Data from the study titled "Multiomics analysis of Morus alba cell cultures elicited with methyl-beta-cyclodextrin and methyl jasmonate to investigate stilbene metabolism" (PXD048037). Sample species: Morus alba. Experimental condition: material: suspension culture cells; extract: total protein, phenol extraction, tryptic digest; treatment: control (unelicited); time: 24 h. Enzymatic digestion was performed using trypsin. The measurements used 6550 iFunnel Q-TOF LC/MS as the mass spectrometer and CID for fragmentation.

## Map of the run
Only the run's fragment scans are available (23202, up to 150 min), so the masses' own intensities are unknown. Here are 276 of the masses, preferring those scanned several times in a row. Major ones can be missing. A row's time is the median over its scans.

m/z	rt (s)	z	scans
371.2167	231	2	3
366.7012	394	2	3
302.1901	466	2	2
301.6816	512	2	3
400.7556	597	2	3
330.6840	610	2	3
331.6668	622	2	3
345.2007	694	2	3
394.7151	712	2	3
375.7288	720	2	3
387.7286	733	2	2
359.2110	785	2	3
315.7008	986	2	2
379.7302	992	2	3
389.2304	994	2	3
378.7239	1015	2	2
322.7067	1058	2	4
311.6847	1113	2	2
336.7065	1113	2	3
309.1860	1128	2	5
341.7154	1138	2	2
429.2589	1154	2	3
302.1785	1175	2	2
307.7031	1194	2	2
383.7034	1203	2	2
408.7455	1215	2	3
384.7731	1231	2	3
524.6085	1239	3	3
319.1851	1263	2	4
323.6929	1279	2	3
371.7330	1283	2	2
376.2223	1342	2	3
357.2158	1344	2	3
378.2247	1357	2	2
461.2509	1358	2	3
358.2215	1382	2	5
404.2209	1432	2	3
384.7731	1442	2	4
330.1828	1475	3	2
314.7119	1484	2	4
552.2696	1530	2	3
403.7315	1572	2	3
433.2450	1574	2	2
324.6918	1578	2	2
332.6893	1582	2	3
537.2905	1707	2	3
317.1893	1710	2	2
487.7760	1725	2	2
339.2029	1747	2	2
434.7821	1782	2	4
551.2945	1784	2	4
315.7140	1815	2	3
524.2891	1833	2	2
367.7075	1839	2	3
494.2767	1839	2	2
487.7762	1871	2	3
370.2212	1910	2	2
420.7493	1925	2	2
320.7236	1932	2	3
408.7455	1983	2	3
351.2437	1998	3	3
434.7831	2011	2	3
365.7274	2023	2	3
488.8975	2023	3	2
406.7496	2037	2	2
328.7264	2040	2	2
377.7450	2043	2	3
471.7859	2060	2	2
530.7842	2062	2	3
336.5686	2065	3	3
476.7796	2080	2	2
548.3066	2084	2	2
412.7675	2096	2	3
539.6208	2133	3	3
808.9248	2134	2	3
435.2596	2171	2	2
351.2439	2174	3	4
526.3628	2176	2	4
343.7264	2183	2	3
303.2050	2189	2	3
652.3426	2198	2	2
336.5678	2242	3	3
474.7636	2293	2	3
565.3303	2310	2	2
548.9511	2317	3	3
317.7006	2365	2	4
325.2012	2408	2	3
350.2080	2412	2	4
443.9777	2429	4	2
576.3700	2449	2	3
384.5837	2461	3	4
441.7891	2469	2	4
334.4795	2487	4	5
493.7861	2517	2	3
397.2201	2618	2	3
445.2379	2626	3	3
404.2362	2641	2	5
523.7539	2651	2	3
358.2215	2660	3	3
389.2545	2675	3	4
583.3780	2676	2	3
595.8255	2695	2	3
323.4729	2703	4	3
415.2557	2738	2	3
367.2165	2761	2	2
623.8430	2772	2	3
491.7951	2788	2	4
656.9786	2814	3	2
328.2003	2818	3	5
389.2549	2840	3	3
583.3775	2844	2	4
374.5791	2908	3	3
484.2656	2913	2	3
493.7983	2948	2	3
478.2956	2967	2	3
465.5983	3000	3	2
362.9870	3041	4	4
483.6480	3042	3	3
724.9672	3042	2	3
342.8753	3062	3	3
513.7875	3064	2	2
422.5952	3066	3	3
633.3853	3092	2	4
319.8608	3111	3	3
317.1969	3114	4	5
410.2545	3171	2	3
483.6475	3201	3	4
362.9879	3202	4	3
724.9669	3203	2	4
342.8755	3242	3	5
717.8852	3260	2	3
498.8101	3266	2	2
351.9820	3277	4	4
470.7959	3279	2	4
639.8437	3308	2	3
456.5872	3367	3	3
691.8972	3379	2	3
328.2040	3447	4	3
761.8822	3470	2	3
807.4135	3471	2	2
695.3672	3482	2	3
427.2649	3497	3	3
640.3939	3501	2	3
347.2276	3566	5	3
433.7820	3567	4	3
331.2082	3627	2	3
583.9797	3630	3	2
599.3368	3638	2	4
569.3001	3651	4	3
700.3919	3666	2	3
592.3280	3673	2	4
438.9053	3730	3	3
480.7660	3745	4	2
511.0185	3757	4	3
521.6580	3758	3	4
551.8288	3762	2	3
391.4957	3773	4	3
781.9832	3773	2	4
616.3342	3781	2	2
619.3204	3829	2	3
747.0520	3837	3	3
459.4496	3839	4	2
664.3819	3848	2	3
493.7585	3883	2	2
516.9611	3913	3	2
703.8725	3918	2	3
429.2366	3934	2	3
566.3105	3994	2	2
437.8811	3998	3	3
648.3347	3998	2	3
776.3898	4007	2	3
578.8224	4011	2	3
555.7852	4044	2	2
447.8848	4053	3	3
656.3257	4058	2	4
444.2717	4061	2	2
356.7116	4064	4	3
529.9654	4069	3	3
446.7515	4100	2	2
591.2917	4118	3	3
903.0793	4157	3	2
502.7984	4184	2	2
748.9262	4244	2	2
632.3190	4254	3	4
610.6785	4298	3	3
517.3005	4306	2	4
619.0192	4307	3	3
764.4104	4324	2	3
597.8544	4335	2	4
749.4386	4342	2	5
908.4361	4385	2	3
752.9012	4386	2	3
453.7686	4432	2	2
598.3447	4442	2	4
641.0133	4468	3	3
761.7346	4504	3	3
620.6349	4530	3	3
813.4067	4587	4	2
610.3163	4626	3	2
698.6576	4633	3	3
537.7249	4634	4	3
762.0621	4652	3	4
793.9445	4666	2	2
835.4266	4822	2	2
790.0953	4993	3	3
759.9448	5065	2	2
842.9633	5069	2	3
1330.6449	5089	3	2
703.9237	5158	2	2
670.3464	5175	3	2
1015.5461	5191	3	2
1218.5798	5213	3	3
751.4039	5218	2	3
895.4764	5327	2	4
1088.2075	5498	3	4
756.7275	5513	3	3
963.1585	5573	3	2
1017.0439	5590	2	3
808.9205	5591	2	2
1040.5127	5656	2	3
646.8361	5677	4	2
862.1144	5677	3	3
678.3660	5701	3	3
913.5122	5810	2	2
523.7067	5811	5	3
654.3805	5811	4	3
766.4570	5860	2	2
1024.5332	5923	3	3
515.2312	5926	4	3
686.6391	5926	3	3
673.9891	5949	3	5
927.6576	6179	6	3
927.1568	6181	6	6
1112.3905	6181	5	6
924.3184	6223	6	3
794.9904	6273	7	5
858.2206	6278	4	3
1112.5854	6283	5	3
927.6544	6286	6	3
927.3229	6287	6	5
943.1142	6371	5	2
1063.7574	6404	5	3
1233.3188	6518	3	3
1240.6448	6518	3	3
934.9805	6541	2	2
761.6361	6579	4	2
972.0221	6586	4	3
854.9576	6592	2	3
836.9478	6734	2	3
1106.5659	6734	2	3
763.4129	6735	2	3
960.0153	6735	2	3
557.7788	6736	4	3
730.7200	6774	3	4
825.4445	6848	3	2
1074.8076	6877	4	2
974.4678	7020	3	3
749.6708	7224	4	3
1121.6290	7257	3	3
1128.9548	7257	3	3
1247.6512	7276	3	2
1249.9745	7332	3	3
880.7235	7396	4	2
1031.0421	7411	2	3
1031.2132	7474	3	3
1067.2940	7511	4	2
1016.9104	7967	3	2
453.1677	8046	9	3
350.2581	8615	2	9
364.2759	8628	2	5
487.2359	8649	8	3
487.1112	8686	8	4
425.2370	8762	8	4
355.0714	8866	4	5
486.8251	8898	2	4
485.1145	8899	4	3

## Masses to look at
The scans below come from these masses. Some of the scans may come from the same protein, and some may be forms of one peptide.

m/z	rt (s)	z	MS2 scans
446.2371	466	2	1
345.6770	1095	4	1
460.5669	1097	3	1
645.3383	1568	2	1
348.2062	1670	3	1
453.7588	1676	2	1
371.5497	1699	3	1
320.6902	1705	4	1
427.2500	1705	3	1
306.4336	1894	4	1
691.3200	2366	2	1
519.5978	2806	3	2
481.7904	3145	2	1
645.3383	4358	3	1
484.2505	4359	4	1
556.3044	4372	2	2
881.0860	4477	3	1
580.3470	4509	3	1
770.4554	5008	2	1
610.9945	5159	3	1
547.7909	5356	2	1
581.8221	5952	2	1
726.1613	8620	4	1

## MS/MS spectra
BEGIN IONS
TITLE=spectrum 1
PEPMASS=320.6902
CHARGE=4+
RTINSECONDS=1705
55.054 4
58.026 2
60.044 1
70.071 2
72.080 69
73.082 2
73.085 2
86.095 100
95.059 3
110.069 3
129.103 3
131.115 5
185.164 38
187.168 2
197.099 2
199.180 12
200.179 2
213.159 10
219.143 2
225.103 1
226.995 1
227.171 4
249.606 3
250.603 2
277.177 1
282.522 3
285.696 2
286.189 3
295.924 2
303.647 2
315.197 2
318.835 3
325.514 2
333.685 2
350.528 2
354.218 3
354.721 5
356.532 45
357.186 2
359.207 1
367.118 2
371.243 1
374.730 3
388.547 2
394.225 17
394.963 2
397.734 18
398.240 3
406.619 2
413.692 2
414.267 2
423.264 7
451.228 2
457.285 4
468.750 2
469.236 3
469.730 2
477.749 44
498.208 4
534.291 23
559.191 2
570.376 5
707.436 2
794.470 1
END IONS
Annotated peaks: 60.044 [imm(S)], 72.080 [imm(V)], 86.095 [imm(L/I)], 110.069 [imm(H)], 129.103 [y1-H2O+], 185.164 [a2+], 213.159 [b2+], 277.177 [y5-NH3++], 318.835 [y8+++], 354.218 [y6++], 356.532 [y9+++], 394.225 [y10+++], 397.734 [y7++], 457.285 [y4+], 469.236 [y8-NH3++], 477.749 [y8++], 498.208 [int(LC(cam)SH)], 534.291 [y9++], 570.376 [y5+], 707.436 [y6+]
Rank 1: VILC(cam)SHLGRPK (very high, 99%)

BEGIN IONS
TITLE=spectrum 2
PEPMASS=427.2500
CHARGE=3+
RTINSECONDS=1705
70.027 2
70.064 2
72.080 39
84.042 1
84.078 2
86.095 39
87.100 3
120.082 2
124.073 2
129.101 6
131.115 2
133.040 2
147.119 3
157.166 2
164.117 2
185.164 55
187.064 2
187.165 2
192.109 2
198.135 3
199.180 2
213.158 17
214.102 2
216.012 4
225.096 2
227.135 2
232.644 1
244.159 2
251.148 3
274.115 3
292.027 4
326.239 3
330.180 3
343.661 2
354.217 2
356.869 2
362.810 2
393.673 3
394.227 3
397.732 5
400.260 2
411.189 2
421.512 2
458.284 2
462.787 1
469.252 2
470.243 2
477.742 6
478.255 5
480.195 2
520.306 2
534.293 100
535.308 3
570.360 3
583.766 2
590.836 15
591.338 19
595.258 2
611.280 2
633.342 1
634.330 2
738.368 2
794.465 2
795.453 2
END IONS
Same neutral mass as scan 1, in a different charge state and at about the same time. Recurring here: scan 1's b2+, y6++, y7++, y8++ and y9++.
Annotated peaks: 70.064 [imm(P)], 72.080 [imm(V)], 86.095 [imm(L/I)], 87.100 [imm(L/I) 13C], 129.101 [y1-H2O+], 133.040 [imm(C(cam))], 185.164 [a2+], 213.158 [b2+], 225.096 [int(SH)], 227.135 [y2-NH3+], 251.148 [int(HL)], 326.239 [b3+], 354.217 [y6++], 397.732 [y7++], 400.260 [y3+], 477.742 [y8++], 534.293 [y9++], 570.360 [y5+], 590.836 [y10++], 591.338 [y10++ 13C], 794.465 [y7+]
Rank 1: VILC(cam)SHLGRPK (very high, 99%)

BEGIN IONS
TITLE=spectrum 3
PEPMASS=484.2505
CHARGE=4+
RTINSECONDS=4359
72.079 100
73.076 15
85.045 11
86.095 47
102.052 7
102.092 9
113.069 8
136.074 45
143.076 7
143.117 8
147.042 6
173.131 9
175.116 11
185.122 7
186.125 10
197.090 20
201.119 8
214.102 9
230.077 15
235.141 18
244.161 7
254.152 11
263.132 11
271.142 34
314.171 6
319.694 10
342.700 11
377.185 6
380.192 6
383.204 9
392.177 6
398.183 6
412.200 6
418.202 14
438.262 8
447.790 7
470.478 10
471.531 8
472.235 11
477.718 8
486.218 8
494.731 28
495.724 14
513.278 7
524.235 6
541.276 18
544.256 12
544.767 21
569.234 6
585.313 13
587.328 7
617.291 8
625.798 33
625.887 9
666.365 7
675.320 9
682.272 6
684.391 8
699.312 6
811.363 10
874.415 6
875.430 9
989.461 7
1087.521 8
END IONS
Annotated peaks: 72.079 [imm(V)], 86.095 [imm(L/I)], 136.074 [imm(Y)], 175.116 [y1+], 201.119 [int(SL)], 230.077 [int(ND)], 244.161 [a3+], 254.152 [b3-H2O+], 271.142 [y5++], 380.192 [y7++], 383.204 [y3+], 392.177 [int(EVY)], 438.262 [b5-H2O+], 486.218 [y9-NH3++], 494.731 [y9++], 541.276 [y5+], 544.256 [y10++], 585.313 [b6+], 617.291 [y11-NH3++], 625.798 [y11++], 666.365 [b7-H2O+], 675.320 [y12++], 684.391 [b7+], 874.415 [y8+], 875.430 [y16++], 1087.521 [y10+]
Rank 1: LASLAEVYVNDAFGTAHR (high, 90%); or LASLADLYVNDAFGTAHR (very low, 5%)

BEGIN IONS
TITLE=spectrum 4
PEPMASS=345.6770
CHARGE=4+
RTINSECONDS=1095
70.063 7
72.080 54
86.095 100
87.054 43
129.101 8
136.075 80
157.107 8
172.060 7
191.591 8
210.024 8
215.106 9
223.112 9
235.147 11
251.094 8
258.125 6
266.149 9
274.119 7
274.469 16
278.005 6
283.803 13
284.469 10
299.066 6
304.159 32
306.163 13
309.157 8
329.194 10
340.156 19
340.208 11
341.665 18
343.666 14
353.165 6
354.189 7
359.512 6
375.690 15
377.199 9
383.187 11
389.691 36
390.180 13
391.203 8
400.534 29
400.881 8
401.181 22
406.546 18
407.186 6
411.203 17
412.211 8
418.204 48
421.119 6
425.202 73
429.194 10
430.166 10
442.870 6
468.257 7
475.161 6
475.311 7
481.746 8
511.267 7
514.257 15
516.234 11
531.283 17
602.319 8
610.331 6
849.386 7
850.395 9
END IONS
Annotated peaks: 70.063 [imm(P)], 72.080 [imm(V)], 86.095 [imm(L/I)], 87.054 [imm(N)], 136.075 [imm(Y)], 157.107 [y1-H2O+], 223.112 [a2+], 266.149 [y4++], 283.803 [b8+++], 304.159 [y2+], 340.156 [b6++], 359.512 [b10+++], 377.199 [y10+++], 389.691 [b7++], 401.181 [y3-NH3+], 418.204 [y3+], 425.202 [b8++], 429.194 [int(GPHH)], 481.746 [b9++], 514.257 [y4-NH3+], 531.283 [y4+], 602.319 [y5+], 849.386 [b8+]
Rank 1: YSGPHHVALNER (very high, 99%)

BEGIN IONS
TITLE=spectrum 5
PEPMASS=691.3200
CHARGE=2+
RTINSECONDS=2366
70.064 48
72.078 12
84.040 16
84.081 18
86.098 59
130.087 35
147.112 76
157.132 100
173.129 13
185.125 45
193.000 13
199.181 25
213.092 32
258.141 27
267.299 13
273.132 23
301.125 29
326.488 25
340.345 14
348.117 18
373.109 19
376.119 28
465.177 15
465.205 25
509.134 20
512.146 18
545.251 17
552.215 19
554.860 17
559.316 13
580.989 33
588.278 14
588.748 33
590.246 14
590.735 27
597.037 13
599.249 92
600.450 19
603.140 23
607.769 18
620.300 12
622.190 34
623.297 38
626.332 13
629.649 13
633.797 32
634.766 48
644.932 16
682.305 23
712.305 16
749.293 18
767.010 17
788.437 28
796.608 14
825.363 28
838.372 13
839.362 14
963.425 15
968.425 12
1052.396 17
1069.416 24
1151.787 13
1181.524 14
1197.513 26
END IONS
Annotated peaks: none
Rank 1: none found

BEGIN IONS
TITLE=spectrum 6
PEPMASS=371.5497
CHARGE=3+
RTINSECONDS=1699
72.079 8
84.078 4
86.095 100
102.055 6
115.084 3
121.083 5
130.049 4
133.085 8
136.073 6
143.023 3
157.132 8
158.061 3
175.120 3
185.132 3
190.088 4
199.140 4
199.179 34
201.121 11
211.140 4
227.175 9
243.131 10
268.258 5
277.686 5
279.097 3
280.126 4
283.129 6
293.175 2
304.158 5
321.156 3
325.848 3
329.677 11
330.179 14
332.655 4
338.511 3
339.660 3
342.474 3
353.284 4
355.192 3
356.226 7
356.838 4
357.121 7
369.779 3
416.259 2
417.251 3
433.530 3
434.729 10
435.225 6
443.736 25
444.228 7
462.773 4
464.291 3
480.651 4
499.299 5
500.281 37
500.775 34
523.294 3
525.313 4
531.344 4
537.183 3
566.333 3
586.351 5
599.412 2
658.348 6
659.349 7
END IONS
Annotated peaks: 72.079 [imm(V)], 86.095 [imm(L/I)], 102.055 [imm(E)], 175.120 [y1+], 199.179 [a2+], 227.175 [b2+], 243.131 [int(LE)], 304.158 [y2+], 329.677 [y5++], 434.729 [y7-H2O++], 435.225 [y7-NH3++], 443.736 [y7++], 500.281 [y8++], 658.348 [y5+]
Rank 1: ILEVPKEER (high, 90%)

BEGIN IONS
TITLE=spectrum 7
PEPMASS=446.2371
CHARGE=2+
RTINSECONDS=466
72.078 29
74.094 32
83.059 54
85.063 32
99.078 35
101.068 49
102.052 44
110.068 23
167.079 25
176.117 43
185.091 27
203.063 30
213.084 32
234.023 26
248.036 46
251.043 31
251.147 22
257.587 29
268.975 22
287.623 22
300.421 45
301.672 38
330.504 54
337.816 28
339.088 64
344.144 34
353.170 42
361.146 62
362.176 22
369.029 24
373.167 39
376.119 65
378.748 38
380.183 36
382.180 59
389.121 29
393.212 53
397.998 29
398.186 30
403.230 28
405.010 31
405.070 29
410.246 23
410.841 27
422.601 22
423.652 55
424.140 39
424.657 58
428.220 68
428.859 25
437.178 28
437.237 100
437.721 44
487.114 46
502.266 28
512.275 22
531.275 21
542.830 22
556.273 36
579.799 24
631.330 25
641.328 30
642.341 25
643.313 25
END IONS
Annotated peaks: 251.147 [b2+], 362.176 [b3-H2O+], 437.237 [precursor-H2O++], 437.721 [precursor-NH3++], 512.275 [y4+], 641.328 [y5+]
Rank 1: HLELHDK (moderate, 75%)

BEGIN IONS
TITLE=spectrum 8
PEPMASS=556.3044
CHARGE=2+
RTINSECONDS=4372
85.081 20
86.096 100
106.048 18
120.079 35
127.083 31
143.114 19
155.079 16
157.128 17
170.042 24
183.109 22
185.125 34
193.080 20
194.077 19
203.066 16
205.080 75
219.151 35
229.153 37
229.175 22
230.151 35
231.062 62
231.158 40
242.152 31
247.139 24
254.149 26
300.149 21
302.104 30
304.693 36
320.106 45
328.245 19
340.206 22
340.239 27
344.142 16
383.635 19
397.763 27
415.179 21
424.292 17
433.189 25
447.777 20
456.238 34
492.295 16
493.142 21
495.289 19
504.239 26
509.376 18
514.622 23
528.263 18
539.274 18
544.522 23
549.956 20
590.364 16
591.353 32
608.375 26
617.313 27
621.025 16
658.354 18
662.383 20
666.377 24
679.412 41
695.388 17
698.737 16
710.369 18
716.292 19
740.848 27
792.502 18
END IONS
Annotated peaks: 86.096 [imm(L/I)], 205.080 [y2+], 242.152 [b2+], 254.149 [int(PGV)], 302.104 [y3-H2O+], 320.106 [y3+], 344.142 [int(LDD)], 415.179 [y4-H2O+], 433.189 [y4+], 495.289 [b5+], 504.239 [y5+], 590.364 [b6-H2O+], 591.353 [b6-NH3+], 608.375 [b6+], 617.313 [y6+], 662.383 [b7-NH3+], 679.412 [b7+], 792.502 [b8+]
Rank 1: QLPGVLALDDA (very high, 99%)

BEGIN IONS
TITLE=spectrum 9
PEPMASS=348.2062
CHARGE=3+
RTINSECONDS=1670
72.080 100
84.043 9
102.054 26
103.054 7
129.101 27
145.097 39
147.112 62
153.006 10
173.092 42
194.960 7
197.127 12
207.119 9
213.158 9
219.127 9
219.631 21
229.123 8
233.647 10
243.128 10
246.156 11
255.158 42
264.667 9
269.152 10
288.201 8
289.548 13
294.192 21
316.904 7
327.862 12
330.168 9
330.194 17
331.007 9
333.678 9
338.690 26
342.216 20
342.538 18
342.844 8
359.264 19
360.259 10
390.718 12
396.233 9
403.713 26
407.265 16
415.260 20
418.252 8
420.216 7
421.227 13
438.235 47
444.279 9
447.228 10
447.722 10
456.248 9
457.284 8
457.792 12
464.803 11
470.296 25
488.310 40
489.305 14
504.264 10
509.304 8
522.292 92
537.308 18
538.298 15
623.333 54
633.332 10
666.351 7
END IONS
Annotated peaks: 72.080 [imm(V)], 84.043 [imm(E-H2O)], 102.054 [a1+], 129.101 [y1-H2O+], 147.112 [y1+], 269.152 [b5-H2O++], 294.192 [y5++], 330.168 [int(TVE)], 333.678 [b6-H2O++], 342.538 [precursor-NH3+++], 359.264 [y3+], 390.718 [b7-NH3++], 438.235 [b4-H2O+], 456.248 [b4+], 457.284 [y8++], 470.296 [y4-H2O+], 488.310 [y4+], 537.308 [b5-H2O+], 666.351 [b6-H2O+]
Rank 1: EKPTVELVK (high, 90%)

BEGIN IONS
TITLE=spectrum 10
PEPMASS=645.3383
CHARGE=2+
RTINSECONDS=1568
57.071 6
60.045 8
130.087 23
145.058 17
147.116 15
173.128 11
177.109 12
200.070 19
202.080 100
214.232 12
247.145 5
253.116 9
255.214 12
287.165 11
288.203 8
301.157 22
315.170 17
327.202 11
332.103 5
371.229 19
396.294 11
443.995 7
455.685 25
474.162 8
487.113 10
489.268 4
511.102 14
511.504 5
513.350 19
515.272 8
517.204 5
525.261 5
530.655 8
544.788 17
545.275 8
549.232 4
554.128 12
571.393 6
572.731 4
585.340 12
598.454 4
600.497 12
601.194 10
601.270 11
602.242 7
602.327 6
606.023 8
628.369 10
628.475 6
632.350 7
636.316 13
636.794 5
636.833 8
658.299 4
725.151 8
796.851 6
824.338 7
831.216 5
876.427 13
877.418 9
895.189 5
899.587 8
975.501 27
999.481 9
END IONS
Annotated peaks: 60.045 [a1+], 130.087 [y1-NH3+], 145.058 [b2+], 202.080 [b3+], 315.170 [b4+], 327.202 [int(GGLV)], 371.229 [int(EKL)], 525.261 [b6-H2O+], 544.788 [y9++], 632.350 [y5+], 636.316 [precursor-H2O++], 658.299 [b7+], 876.427 [y7+], 975.501 [y8+]
Rank 1: SGGLVEDDEKLK (high, 90%)

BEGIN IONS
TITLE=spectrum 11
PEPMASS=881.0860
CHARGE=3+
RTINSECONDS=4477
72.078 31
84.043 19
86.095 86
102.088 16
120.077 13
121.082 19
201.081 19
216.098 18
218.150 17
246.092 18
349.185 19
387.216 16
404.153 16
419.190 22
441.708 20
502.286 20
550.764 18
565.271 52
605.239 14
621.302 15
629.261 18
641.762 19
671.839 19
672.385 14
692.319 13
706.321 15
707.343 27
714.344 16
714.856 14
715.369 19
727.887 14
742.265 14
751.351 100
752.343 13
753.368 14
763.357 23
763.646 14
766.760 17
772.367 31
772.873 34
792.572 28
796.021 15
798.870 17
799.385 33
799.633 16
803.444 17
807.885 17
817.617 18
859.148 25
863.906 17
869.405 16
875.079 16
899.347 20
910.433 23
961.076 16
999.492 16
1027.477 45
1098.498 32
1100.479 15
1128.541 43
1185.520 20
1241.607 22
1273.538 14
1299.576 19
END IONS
Annotated peaks: 72.078 [imm(V)], 84.043 [imm(E-H2O)], 86.095 [imm(L/I)], 216.098 [int(TN)], 218.150 [y2+], 349.185 [y3+], 605.239 [int(PSSMMA)], 621.302 [b11++], 629.261 [b5+], 671.839 [b12++], 751.351 [y7+], 763.357 [b14-H2O++], 772.367 [b14++], 772.873 [b14++ 13C], 799.385 [b15-NH3++], 807.885 [b15++], 875.079 [precursor-H2O+++], 910.433 [b8-H2O+], 999.492 [b9+], 1027.477 [y9+], 1098.498 [y10+], 1128.541 [b10+], 1185.520 [y11+], 1241.607 [b11+], 1299.576 [y12+]
Rank 1: AYHEQLSVAEITNSAFEPSSMMAK (high, 90%)

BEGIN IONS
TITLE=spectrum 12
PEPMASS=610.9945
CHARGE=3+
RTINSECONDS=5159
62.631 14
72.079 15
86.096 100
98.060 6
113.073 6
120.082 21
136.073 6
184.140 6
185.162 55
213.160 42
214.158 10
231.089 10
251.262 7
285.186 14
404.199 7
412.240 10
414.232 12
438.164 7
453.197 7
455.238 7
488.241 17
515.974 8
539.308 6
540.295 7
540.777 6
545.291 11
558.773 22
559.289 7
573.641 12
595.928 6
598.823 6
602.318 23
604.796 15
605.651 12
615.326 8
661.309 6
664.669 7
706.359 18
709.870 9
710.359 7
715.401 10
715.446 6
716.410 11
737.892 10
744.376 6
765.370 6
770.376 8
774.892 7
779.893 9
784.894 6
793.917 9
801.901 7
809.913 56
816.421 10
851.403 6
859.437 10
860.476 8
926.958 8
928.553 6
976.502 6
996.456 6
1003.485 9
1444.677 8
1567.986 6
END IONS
Annotated peaks: 72.079 [imm(V)], 86.096 [imm(L/I)], 185.162 [a2+], 213.160 [b2+], 602.318 [y5+], 604.796 [y11++], 709.870 [y13++], 715.401 [y6+], 809.913 [y15++], 859.437 [y16++], 1003.485 [b10+]
Rank 1: LVAELPEGGVLLLENAR and a calcium ion in place of two protons (+37.947 Da), position not fixed by the fragments (very low, 35%)

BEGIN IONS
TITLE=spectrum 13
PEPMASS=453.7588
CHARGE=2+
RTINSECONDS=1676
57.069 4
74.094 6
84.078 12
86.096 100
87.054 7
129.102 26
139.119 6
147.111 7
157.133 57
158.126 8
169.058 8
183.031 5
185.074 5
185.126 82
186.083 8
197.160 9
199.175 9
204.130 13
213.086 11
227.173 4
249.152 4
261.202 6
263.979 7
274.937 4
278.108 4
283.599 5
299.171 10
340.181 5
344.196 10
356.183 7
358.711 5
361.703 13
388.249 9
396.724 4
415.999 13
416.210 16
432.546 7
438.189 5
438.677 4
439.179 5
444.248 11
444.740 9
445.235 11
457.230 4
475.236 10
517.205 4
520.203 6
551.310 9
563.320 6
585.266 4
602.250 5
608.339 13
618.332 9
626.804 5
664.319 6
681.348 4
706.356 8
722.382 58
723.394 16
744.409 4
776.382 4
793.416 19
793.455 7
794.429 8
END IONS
Annotated peaks: 86.096 [imm(L/I)], 87.054 [imm(N)], 129.102 [y1-H2O+], 147.111 [y1+], 157.133 [a2+], 185.126 [b2+], 299.171 [b3+], 356.183 [b4+], 388.249 [y4+], 444.740 [precursor-H2O++], 445.235 [precursor-NH3++], 551.310 [y5+], 608.339 [y6+], 722.382 [y7+], 776.382 [y8-NH3+], 793.416 [y8+]
Rank 1: LANGYGALK (very high, 99%)

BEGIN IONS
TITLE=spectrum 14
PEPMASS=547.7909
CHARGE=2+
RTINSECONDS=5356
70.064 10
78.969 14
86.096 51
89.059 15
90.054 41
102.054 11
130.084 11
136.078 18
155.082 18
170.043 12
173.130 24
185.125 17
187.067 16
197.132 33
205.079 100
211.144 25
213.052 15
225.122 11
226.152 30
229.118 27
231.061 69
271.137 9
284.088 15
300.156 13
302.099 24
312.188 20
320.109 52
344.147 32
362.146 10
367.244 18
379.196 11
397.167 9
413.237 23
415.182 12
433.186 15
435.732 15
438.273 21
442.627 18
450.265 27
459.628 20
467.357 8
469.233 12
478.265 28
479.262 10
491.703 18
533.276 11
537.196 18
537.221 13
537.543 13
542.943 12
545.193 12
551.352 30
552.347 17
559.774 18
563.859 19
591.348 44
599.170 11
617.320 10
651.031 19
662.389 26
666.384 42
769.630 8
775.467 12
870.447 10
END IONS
Compared with scan 8, the neutral mass is about 17.03 Da lighter. Recurring here: that scan's y2+, y3+, y4+ and y6+. Moved by the same mass: scan 8's b2+ to 225.122, b5+ to 478.265, b6+ to 591.348, b7+ to 662.389, b8+ to 775.467.
Annotated peaks: 70.064 [imm(P)], 86.096 [imm(L/I)], 90.054 [y1+], 187.067 [y2-H2O+], 197.132 [a2+], 205.079 [y2+], 225.122 [b2+], 300.156 [int(ALD)], 302.099 [y3-H2O+], 320.109 [y3+], 379.196 [b4+], 413.237 [int(LALD)], 415.182 [y4-H2O+], 433.186 [y4+], 450.265 [a5+], 478.265 [b5+], 551.352 [int(PGVLAL)], 591.348 [b6+], 617.320 [y6+], 662.389 [b7+], 775.467 [b8+], 870.447 [y9+]
Rank 1: (pyro)-QLPGVLALDDA (very high, 99%)

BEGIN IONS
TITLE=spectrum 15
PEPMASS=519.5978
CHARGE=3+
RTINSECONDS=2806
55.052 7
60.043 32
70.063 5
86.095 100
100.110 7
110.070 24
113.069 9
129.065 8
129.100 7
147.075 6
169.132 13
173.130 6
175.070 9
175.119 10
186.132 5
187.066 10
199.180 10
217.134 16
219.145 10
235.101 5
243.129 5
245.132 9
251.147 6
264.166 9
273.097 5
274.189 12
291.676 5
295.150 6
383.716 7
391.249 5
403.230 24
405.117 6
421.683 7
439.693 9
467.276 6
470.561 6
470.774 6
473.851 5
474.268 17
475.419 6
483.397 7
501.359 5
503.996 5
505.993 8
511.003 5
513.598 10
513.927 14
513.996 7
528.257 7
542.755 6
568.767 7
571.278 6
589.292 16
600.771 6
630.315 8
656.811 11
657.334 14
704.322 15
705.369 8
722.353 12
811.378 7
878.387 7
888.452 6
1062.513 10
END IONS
Annotated peaks: 60.043 [imm(S)], 86.095 [imm(L/I)], 110.070 [imm(H)], 147.075 [int(SS-CO)], 175.070 [int(SS)], 175.119 [y1+], 217.134 [a2+], 245.132 [b2+], 274.189 [y2+], 295.150 [y5++], 383.716 [b7++], 403.230 [y3+], 439.693 [y8++], 474.268 [y4+], 513.598 [precursor-H2O+++], 513.927 [precursor-NH3+++], 568.767 [b11-H2O++], 571.278 [y5-H2O+], 589.292 [y5+], 704.322 [y6+], 722.353 [y13++], 878.387 [y8+], 1062.513 [y10+]
Rank 1: IMLHLASSDDAEVR (very high, 99%)

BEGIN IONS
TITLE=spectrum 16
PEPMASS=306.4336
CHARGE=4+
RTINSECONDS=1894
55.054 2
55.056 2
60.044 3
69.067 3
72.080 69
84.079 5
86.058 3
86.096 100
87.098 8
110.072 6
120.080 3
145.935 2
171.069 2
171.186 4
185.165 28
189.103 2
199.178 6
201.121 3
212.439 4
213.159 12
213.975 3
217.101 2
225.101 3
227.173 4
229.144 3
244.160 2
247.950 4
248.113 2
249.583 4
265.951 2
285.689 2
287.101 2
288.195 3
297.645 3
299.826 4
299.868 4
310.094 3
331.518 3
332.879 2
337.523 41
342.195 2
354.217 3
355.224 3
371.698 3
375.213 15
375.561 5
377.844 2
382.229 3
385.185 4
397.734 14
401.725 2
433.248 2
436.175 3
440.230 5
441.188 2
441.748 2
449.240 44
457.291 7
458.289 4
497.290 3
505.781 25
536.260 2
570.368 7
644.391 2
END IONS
Relative to scan 2, this peptide measures about 57.02 Da lighter. Shared peaks include scan 2's b2+, y5+, y6++ and y7++. Shifted by that mass, divided by the ion's charge: that scan's y8++ to 449.240, y9++ to 505.781.
Annotated peaks: 60.044 [imm(S)], 72.080 [imm(V)], 84.079 [imm(K-NH3)], 86.096 [imm(L/I)], 87.098 [imm(L/I) 13C], 110.072 [imm(H)], 185.165 [a2+], 189.103 [int(LC-CO)], 199.178 [int(IL-CO)], 213.159 [b2+], 217.101 [int(LC)], 227.173 [int(IL)], 229.144 [y4++], 285.689 [y5++], 299.826 [y8+++], 337.523 [y9+++], 354.217 [y6++], 375.213 [y10+++], 397.734 [y7++], 440.230 [y8-H2O++], 441.188 [int(LCSH)], 449.240 [y8++], 457.291 [y4+], 505.781 [y9++], 570.368 [y5+]
Rank 1: VILCSHLGRPK (very high, 99%)

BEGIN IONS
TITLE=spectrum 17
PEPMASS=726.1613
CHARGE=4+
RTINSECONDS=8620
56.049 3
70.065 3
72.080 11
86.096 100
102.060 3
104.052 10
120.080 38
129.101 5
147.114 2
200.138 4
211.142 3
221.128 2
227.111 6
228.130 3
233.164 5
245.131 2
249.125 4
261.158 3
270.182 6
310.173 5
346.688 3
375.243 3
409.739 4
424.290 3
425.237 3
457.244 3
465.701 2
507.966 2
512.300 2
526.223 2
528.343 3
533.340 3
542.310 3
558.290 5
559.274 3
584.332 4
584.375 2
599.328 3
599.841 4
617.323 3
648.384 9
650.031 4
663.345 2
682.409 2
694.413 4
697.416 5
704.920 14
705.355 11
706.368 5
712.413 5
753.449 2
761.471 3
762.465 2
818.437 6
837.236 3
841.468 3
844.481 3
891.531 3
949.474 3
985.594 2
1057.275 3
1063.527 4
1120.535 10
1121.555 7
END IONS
Annotated peaks: 72.080 [imm(V)], 86.096 [imm(L/I)], 104.052 [imm(M)], 120.080 [imm(F)], 129.101 [y1-H2O+], 147.114 [y1+], 233.164 [int(LF-CO)], 245.131 [int(MI)], 261.158 [int(LF)], 270.182 [b3+], 310.173 [y2+], 457.244 [y3+], 512.300 [b5+], 558.290 [y4+], 599.328 [b6+], 617.323 [y11++], 648.384 [b12++], 650.031 [y17+++], 694.413 [b7-H2O+], 704.920 [b13++], 705.355 [y5+], 712.413 [b7+], 761.471 [b14++], 818.437 [y6+], 891.531 [b16++], 949.474 [y7+], 1063.527 [y9+], 1120.535 [y10+]
Rank 1: IGVIESLLEKVNLLFLGGGMIFTFYK (very high, 99%)

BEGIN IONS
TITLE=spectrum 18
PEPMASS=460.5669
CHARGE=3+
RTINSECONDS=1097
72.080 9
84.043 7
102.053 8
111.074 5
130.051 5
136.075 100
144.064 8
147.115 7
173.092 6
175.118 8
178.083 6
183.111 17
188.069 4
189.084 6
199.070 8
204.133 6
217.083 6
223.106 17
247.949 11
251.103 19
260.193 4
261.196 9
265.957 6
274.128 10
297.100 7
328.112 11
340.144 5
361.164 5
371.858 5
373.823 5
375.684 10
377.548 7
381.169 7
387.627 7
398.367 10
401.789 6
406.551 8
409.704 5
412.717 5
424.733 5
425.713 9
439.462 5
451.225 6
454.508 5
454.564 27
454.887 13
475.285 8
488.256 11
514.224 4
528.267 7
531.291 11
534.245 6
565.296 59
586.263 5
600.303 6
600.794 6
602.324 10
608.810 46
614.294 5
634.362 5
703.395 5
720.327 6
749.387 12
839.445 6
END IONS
Annotated peaks: 72.080 [imm(V)], 84.043 [imm(E-H2O)], 136.075 [imm(Y)], 175.118 [y1+], 223.106 [a2+], 251.103 [b2+], 454.564 [precursor-H2O+++], 454.887 [precursor-NH3+++], 488.256 [y8++], 528.267 [y9-NH3++], 531.291 [y4+], 565.296 [y10++], 600.303 [y11-NH3++], 602.324 [y5+], 608.810 [y11++]
Rank 1: YSGPHHVALNER (very high, 99%)

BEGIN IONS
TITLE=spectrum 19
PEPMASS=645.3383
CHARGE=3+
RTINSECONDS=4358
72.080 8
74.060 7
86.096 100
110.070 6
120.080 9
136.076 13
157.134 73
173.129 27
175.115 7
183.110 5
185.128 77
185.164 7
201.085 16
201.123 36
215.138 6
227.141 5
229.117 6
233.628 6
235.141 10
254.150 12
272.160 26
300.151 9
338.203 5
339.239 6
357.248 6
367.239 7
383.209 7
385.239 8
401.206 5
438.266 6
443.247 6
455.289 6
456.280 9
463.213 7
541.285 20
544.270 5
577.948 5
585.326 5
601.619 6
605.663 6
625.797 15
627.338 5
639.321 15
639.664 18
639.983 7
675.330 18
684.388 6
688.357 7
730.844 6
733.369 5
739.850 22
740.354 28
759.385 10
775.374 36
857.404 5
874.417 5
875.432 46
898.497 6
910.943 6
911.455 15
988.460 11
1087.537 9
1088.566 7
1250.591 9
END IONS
Same neutral mass as scan 3, in a different charge state and at about the same time. Shared peaks include that scan's b7+, y3+, y5+, y8+, y10+, y11++, y12++ and y16++.
Annotated peaks: 72.080 [imm(V)], 74.060 [imm(T)], 86.096 [imm(L/I)], 110.070 [imm(H)], 120.080 [imm(F)], 136.076 [imm(Y)], 157.134 [a2+], 173.129 [int(SL-CO)], 183.110 [int(SL-H2O)], 185.128 [b2+], 201.085 [int(AE)], 201.123 [int(SL)], 229.117 [int(EV)], 233.628 [y4-H2O++], 254.150 [b3-H2O+], 272.160 [b3+], 357.248 [a4+], 367.239 [b4-H2O+], 383.209 [y3+], 385.239 [b4+], 438.266 [b5-H2O+], 456.280 [b5+], 541.285 [y5+], 544.270 [y10++], 585.326 [b6+], 625.797 [y11++], 639.321 [precursor-H2O+++], 639.664 [precursor-NH3+++], 675.330 [y12++], 684.388 [b7+], 688.357 [y6+], 730.844 [y13-H2O++], 739.850 [y13++], 740.354 [y13++ 13C], 759.385 [y7+], 775.374 [y14++], 857.404 [y8-NH3+], 874.417 [y8+], 875.432 [y16++], 910.943 [y17++], 988.460 [y9+], 1087.537 [y10+], 1250.591 [y11+]
Rank 1: LASLAEVYVNDAFGTAHR (high, 90%)

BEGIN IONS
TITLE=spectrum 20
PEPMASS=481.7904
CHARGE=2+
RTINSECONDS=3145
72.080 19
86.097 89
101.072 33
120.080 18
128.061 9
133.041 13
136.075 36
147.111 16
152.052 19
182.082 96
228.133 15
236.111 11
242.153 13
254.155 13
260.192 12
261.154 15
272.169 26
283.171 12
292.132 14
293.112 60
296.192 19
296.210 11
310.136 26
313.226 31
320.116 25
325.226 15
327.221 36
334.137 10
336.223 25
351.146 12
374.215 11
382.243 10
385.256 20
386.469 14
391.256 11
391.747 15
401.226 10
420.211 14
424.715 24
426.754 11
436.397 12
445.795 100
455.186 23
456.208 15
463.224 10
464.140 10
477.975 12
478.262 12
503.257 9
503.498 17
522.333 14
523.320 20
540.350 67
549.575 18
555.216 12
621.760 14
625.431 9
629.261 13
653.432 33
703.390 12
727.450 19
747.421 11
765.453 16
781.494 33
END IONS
Annotated peaks: 86.097 [imm(L/I)], 101.072 [imm(Q)], 136.075 [imm(Y)], 182.082 [y1+], 228.133 [int(LN)], 292.132 [y2-H2O+], 293.112 [y2-NH3+], 296.192 [b3-NH3+], 310.136 [y2+], 313.226 [b3+], 327.221 [b6++], 382.243 [b7-H2O++], 391.256 [b7++], 522.333 [b5-H2O+], 523.320 [b5-NH3+], 540.350 [b5+], 653.432 [b6+], 781.494 [b7+]
Rank 1: KALNLIQY (high, 85%)

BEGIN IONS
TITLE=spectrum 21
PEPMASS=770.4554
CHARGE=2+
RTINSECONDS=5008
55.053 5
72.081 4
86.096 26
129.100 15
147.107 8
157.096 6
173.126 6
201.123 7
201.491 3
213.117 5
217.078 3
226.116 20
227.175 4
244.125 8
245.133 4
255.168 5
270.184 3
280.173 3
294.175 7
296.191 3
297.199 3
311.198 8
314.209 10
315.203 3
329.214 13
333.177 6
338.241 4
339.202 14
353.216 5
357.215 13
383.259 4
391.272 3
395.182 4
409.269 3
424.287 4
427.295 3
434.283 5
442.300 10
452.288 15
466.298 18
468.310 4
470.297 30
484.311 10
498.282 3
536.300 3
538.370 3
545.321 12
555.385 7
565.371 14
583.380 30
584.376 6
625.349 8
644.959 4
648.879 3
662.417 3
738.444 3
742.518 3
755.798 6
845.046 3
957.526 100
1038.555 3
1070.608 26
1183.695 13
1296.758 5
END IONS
Annotated peaks: 72.081 [imm(V)], 86.096 [imm(L/I)], 157.096 [b2+], 201.123 [int(SI)], 226.116 [b3-H2O+], 227.175 [int(IL)], 244.125 [b3+], 314.209 [int(SIL)], 333.177 [y3+], 339.202 [b4-H2O+], 357.215 [b4+], 442.300 [a5+], 452.288 [b5-H2O+], 470.297 [b5+], 545.321 [y5+], 555.385 [a6+], 565.371 [b6-H2O+], 583.380 [b6+], 648.879 [y12++], 662.417 [b7-H2O+], 957.526 [y9+], 1070.608 [y10+], 1183.695 [y11+], 1296.758 [y12+]
Rank 1: GVSILLPTDVVIADK (very high, 99%)

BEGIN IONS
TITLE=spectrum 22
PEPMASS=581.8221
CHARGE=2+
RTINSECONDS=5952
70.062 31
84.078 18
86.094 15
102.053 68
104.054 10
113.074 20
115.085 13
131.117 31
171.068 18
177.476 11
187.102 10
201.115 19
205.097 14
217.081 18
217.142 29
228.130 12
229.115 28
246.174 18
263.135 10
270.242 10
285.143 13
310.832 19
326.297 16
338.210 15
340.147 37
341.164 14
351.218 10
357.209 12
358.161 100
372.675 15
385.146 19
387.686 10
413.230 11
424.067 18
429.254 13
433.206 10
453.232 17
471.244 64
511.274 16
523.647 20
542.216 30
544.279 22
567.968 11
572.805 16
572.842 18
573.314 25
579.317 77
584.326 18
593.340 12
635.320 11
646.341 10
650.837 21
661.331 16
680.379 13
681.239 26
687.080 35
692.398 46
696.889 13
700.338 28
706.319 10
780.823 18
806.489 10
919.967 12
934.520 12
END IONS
Annotated peaks: 86.094 [imm(L/I)], 102.053 [imm(E)], 229.115 [b2+], 340.147 [b3-H2O+], 357.209 [y3-H2O+], 358.161 [b3+], 433.206 [int(GFEV)], 453.232 [b4-H2O+], 471.244 [b4+], 511.274 [y9++], 572.805 [precursor-H2O++], 573.314 [precursor-NH3++], 579.317 [y5+], 584.326 [b5+], 692.398 [y6+], 934.520 [y8+]
Rank 1: (fo)-LSELLGFEVK (high, 85%)

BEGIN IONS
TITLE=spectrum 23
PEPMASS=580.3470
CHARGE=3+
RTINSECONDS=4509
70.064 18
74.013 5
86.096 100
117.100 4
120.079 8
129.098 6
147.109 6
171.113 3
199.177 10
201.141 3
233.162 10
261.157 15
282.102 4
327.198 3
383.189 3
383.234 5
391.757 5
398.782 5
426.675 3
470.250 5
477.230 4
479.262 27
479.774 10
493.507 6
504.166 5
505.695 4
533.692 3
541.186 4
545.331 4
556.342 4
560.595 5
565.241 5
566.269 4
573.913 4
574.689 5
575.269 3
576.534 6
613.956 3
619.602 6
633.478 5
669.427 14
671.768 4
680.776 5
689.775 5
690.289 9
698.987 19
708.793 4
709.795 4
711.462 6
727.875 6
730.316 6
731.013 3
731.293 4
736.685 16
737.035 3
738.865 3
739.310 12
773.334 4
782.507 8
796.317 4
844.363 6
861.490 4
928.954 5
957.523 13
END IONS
Compared with scan 21, this peptide measures about 199.12 Da heavier. Recurring here: scan 21's y5+ and y9+. Shifted by that mass: that scan's b4+ to 556.342 (b6+ here), b5+ to 669.427 (b7+ here), b6+ to 782.507 (b8+ here).
Annotated peaks: 70.064 [imm(P)], 86.096 [imm(L/I)], 120.079 [b3-H2O++], 147.109 [y1+], 391.757 [b8++], 470.250 [y9-H2O++], 479.262 [y9++], 545.331 [y5+], 556.342 [b6+], 669.427 [b7+], 782.507 [b8+], 957.523 [y9+]
Rank 1: AKGVSILLPTDVVIADK (high, 90%)

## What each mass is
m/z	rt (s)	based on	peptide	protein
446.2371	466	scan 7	HLELHDK (uncertain)	Isocitrate dehydrogenase [NAD] catalytic subunit 5 (W9SLH0), if the peptide is right
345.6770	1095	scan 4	YSGPHHVALNER	inorganic diphosphatase (W9SD68)
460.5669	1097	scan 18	YSGPHHVALNER	inorganic diphosphatase (W9SD68)
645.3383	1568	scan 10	SGGLVEDDEKLK	Hsp70-binding protein 1 (W9RWP5)
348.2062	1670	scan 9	EKPTVELVK	60S ribosomal protein L13-2 (W9RJ94)
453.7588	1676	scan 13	LANGYGALK	Hsp70-binding protein 1 (W9RWP5)
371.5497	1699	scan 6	ILEVPKEER	Uncharacterized protein (W9S8E7)
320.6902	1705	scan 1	VILC(cam)SHLGRPK	Phosphoglycerate kinase (W9QWX1)
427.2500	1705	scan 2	VILC(cam)SHLGRPK	Phosphoglycerate kinase (W9QWX1)
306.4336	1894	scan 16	VILCSHLGRPK	Phosphoglycerate kinase (W9QWX1)
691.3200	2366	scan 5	unlabelled	-
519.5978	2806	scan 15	IMLHLASSDDAEVR	Hsp70-binding protein 1 (W9RWP5)
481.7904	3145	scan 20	KALNLIQY	Hsp70-binding protein 1 (W9RWP5)
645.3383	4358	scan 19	LASLAEVYVNDAFGTAHR	Phosphoglycerate kinase (W9QWX1)
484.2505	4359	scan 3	LASLAEVYVNDAFGTAHR	Phosphoglycerate kinase (W9QWX1)
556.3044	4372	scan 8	QLPGVLALDDA	Phosphoglycerate kinase (W9QWX1)
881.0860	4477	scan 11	AYHEQLSVAEITNSAFEPSSMMAK	Tubulin alpha chain (W9RQM0)
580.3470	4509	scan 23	AKGVSILLPTDVVIADK	Phosphoglycerate kinase (W9QWX1)
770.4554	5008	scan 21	GVSILLPTDVVIADK	Phosphoglycerate kinase (W9QWX1)
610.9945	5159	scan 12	LVAELPEGGVLLLENAR with a calcium ion in place of two protons (+37.947 Da) (unlocalised) (only a guess)	Phosphoglycerate kinase (W9QWX1), if the peptide is right
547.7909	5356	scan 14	(pyro)-QLPGVLALDDA	Phosphoglycerate kinase (W9QWX1)
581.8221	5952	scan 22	(fo)-LSELLGFEVK	Phosphoglycerate kinase (W9QWX1)
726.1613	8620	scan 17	IGVIESLLEKVNLLFLGGGMIFTFYK	Phosphoglycerate kinase (W9QWX1)

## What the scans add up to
- Scans 1, 2, 3, 8, 14, 16, 17, 19, 21, 22 and 23: 7 peptides of Phosphoglycerate kinase (L484_003013, W9QWX1, Morus notabilis). These scans cover residues 59-69, 84-93, 138-155, 207-232, 260-276 and 391-401 of its 401 residues. Scan 12 may belong here too.
- Scans 10, 13, 15 and 20: 4 peptides of Hsp70-binding protein 1 (L484_009458, W9RWP5, Morus notabilis). These scans cover residues 182-190, 203-210, 230-243 and 262-273 of its 397 residues.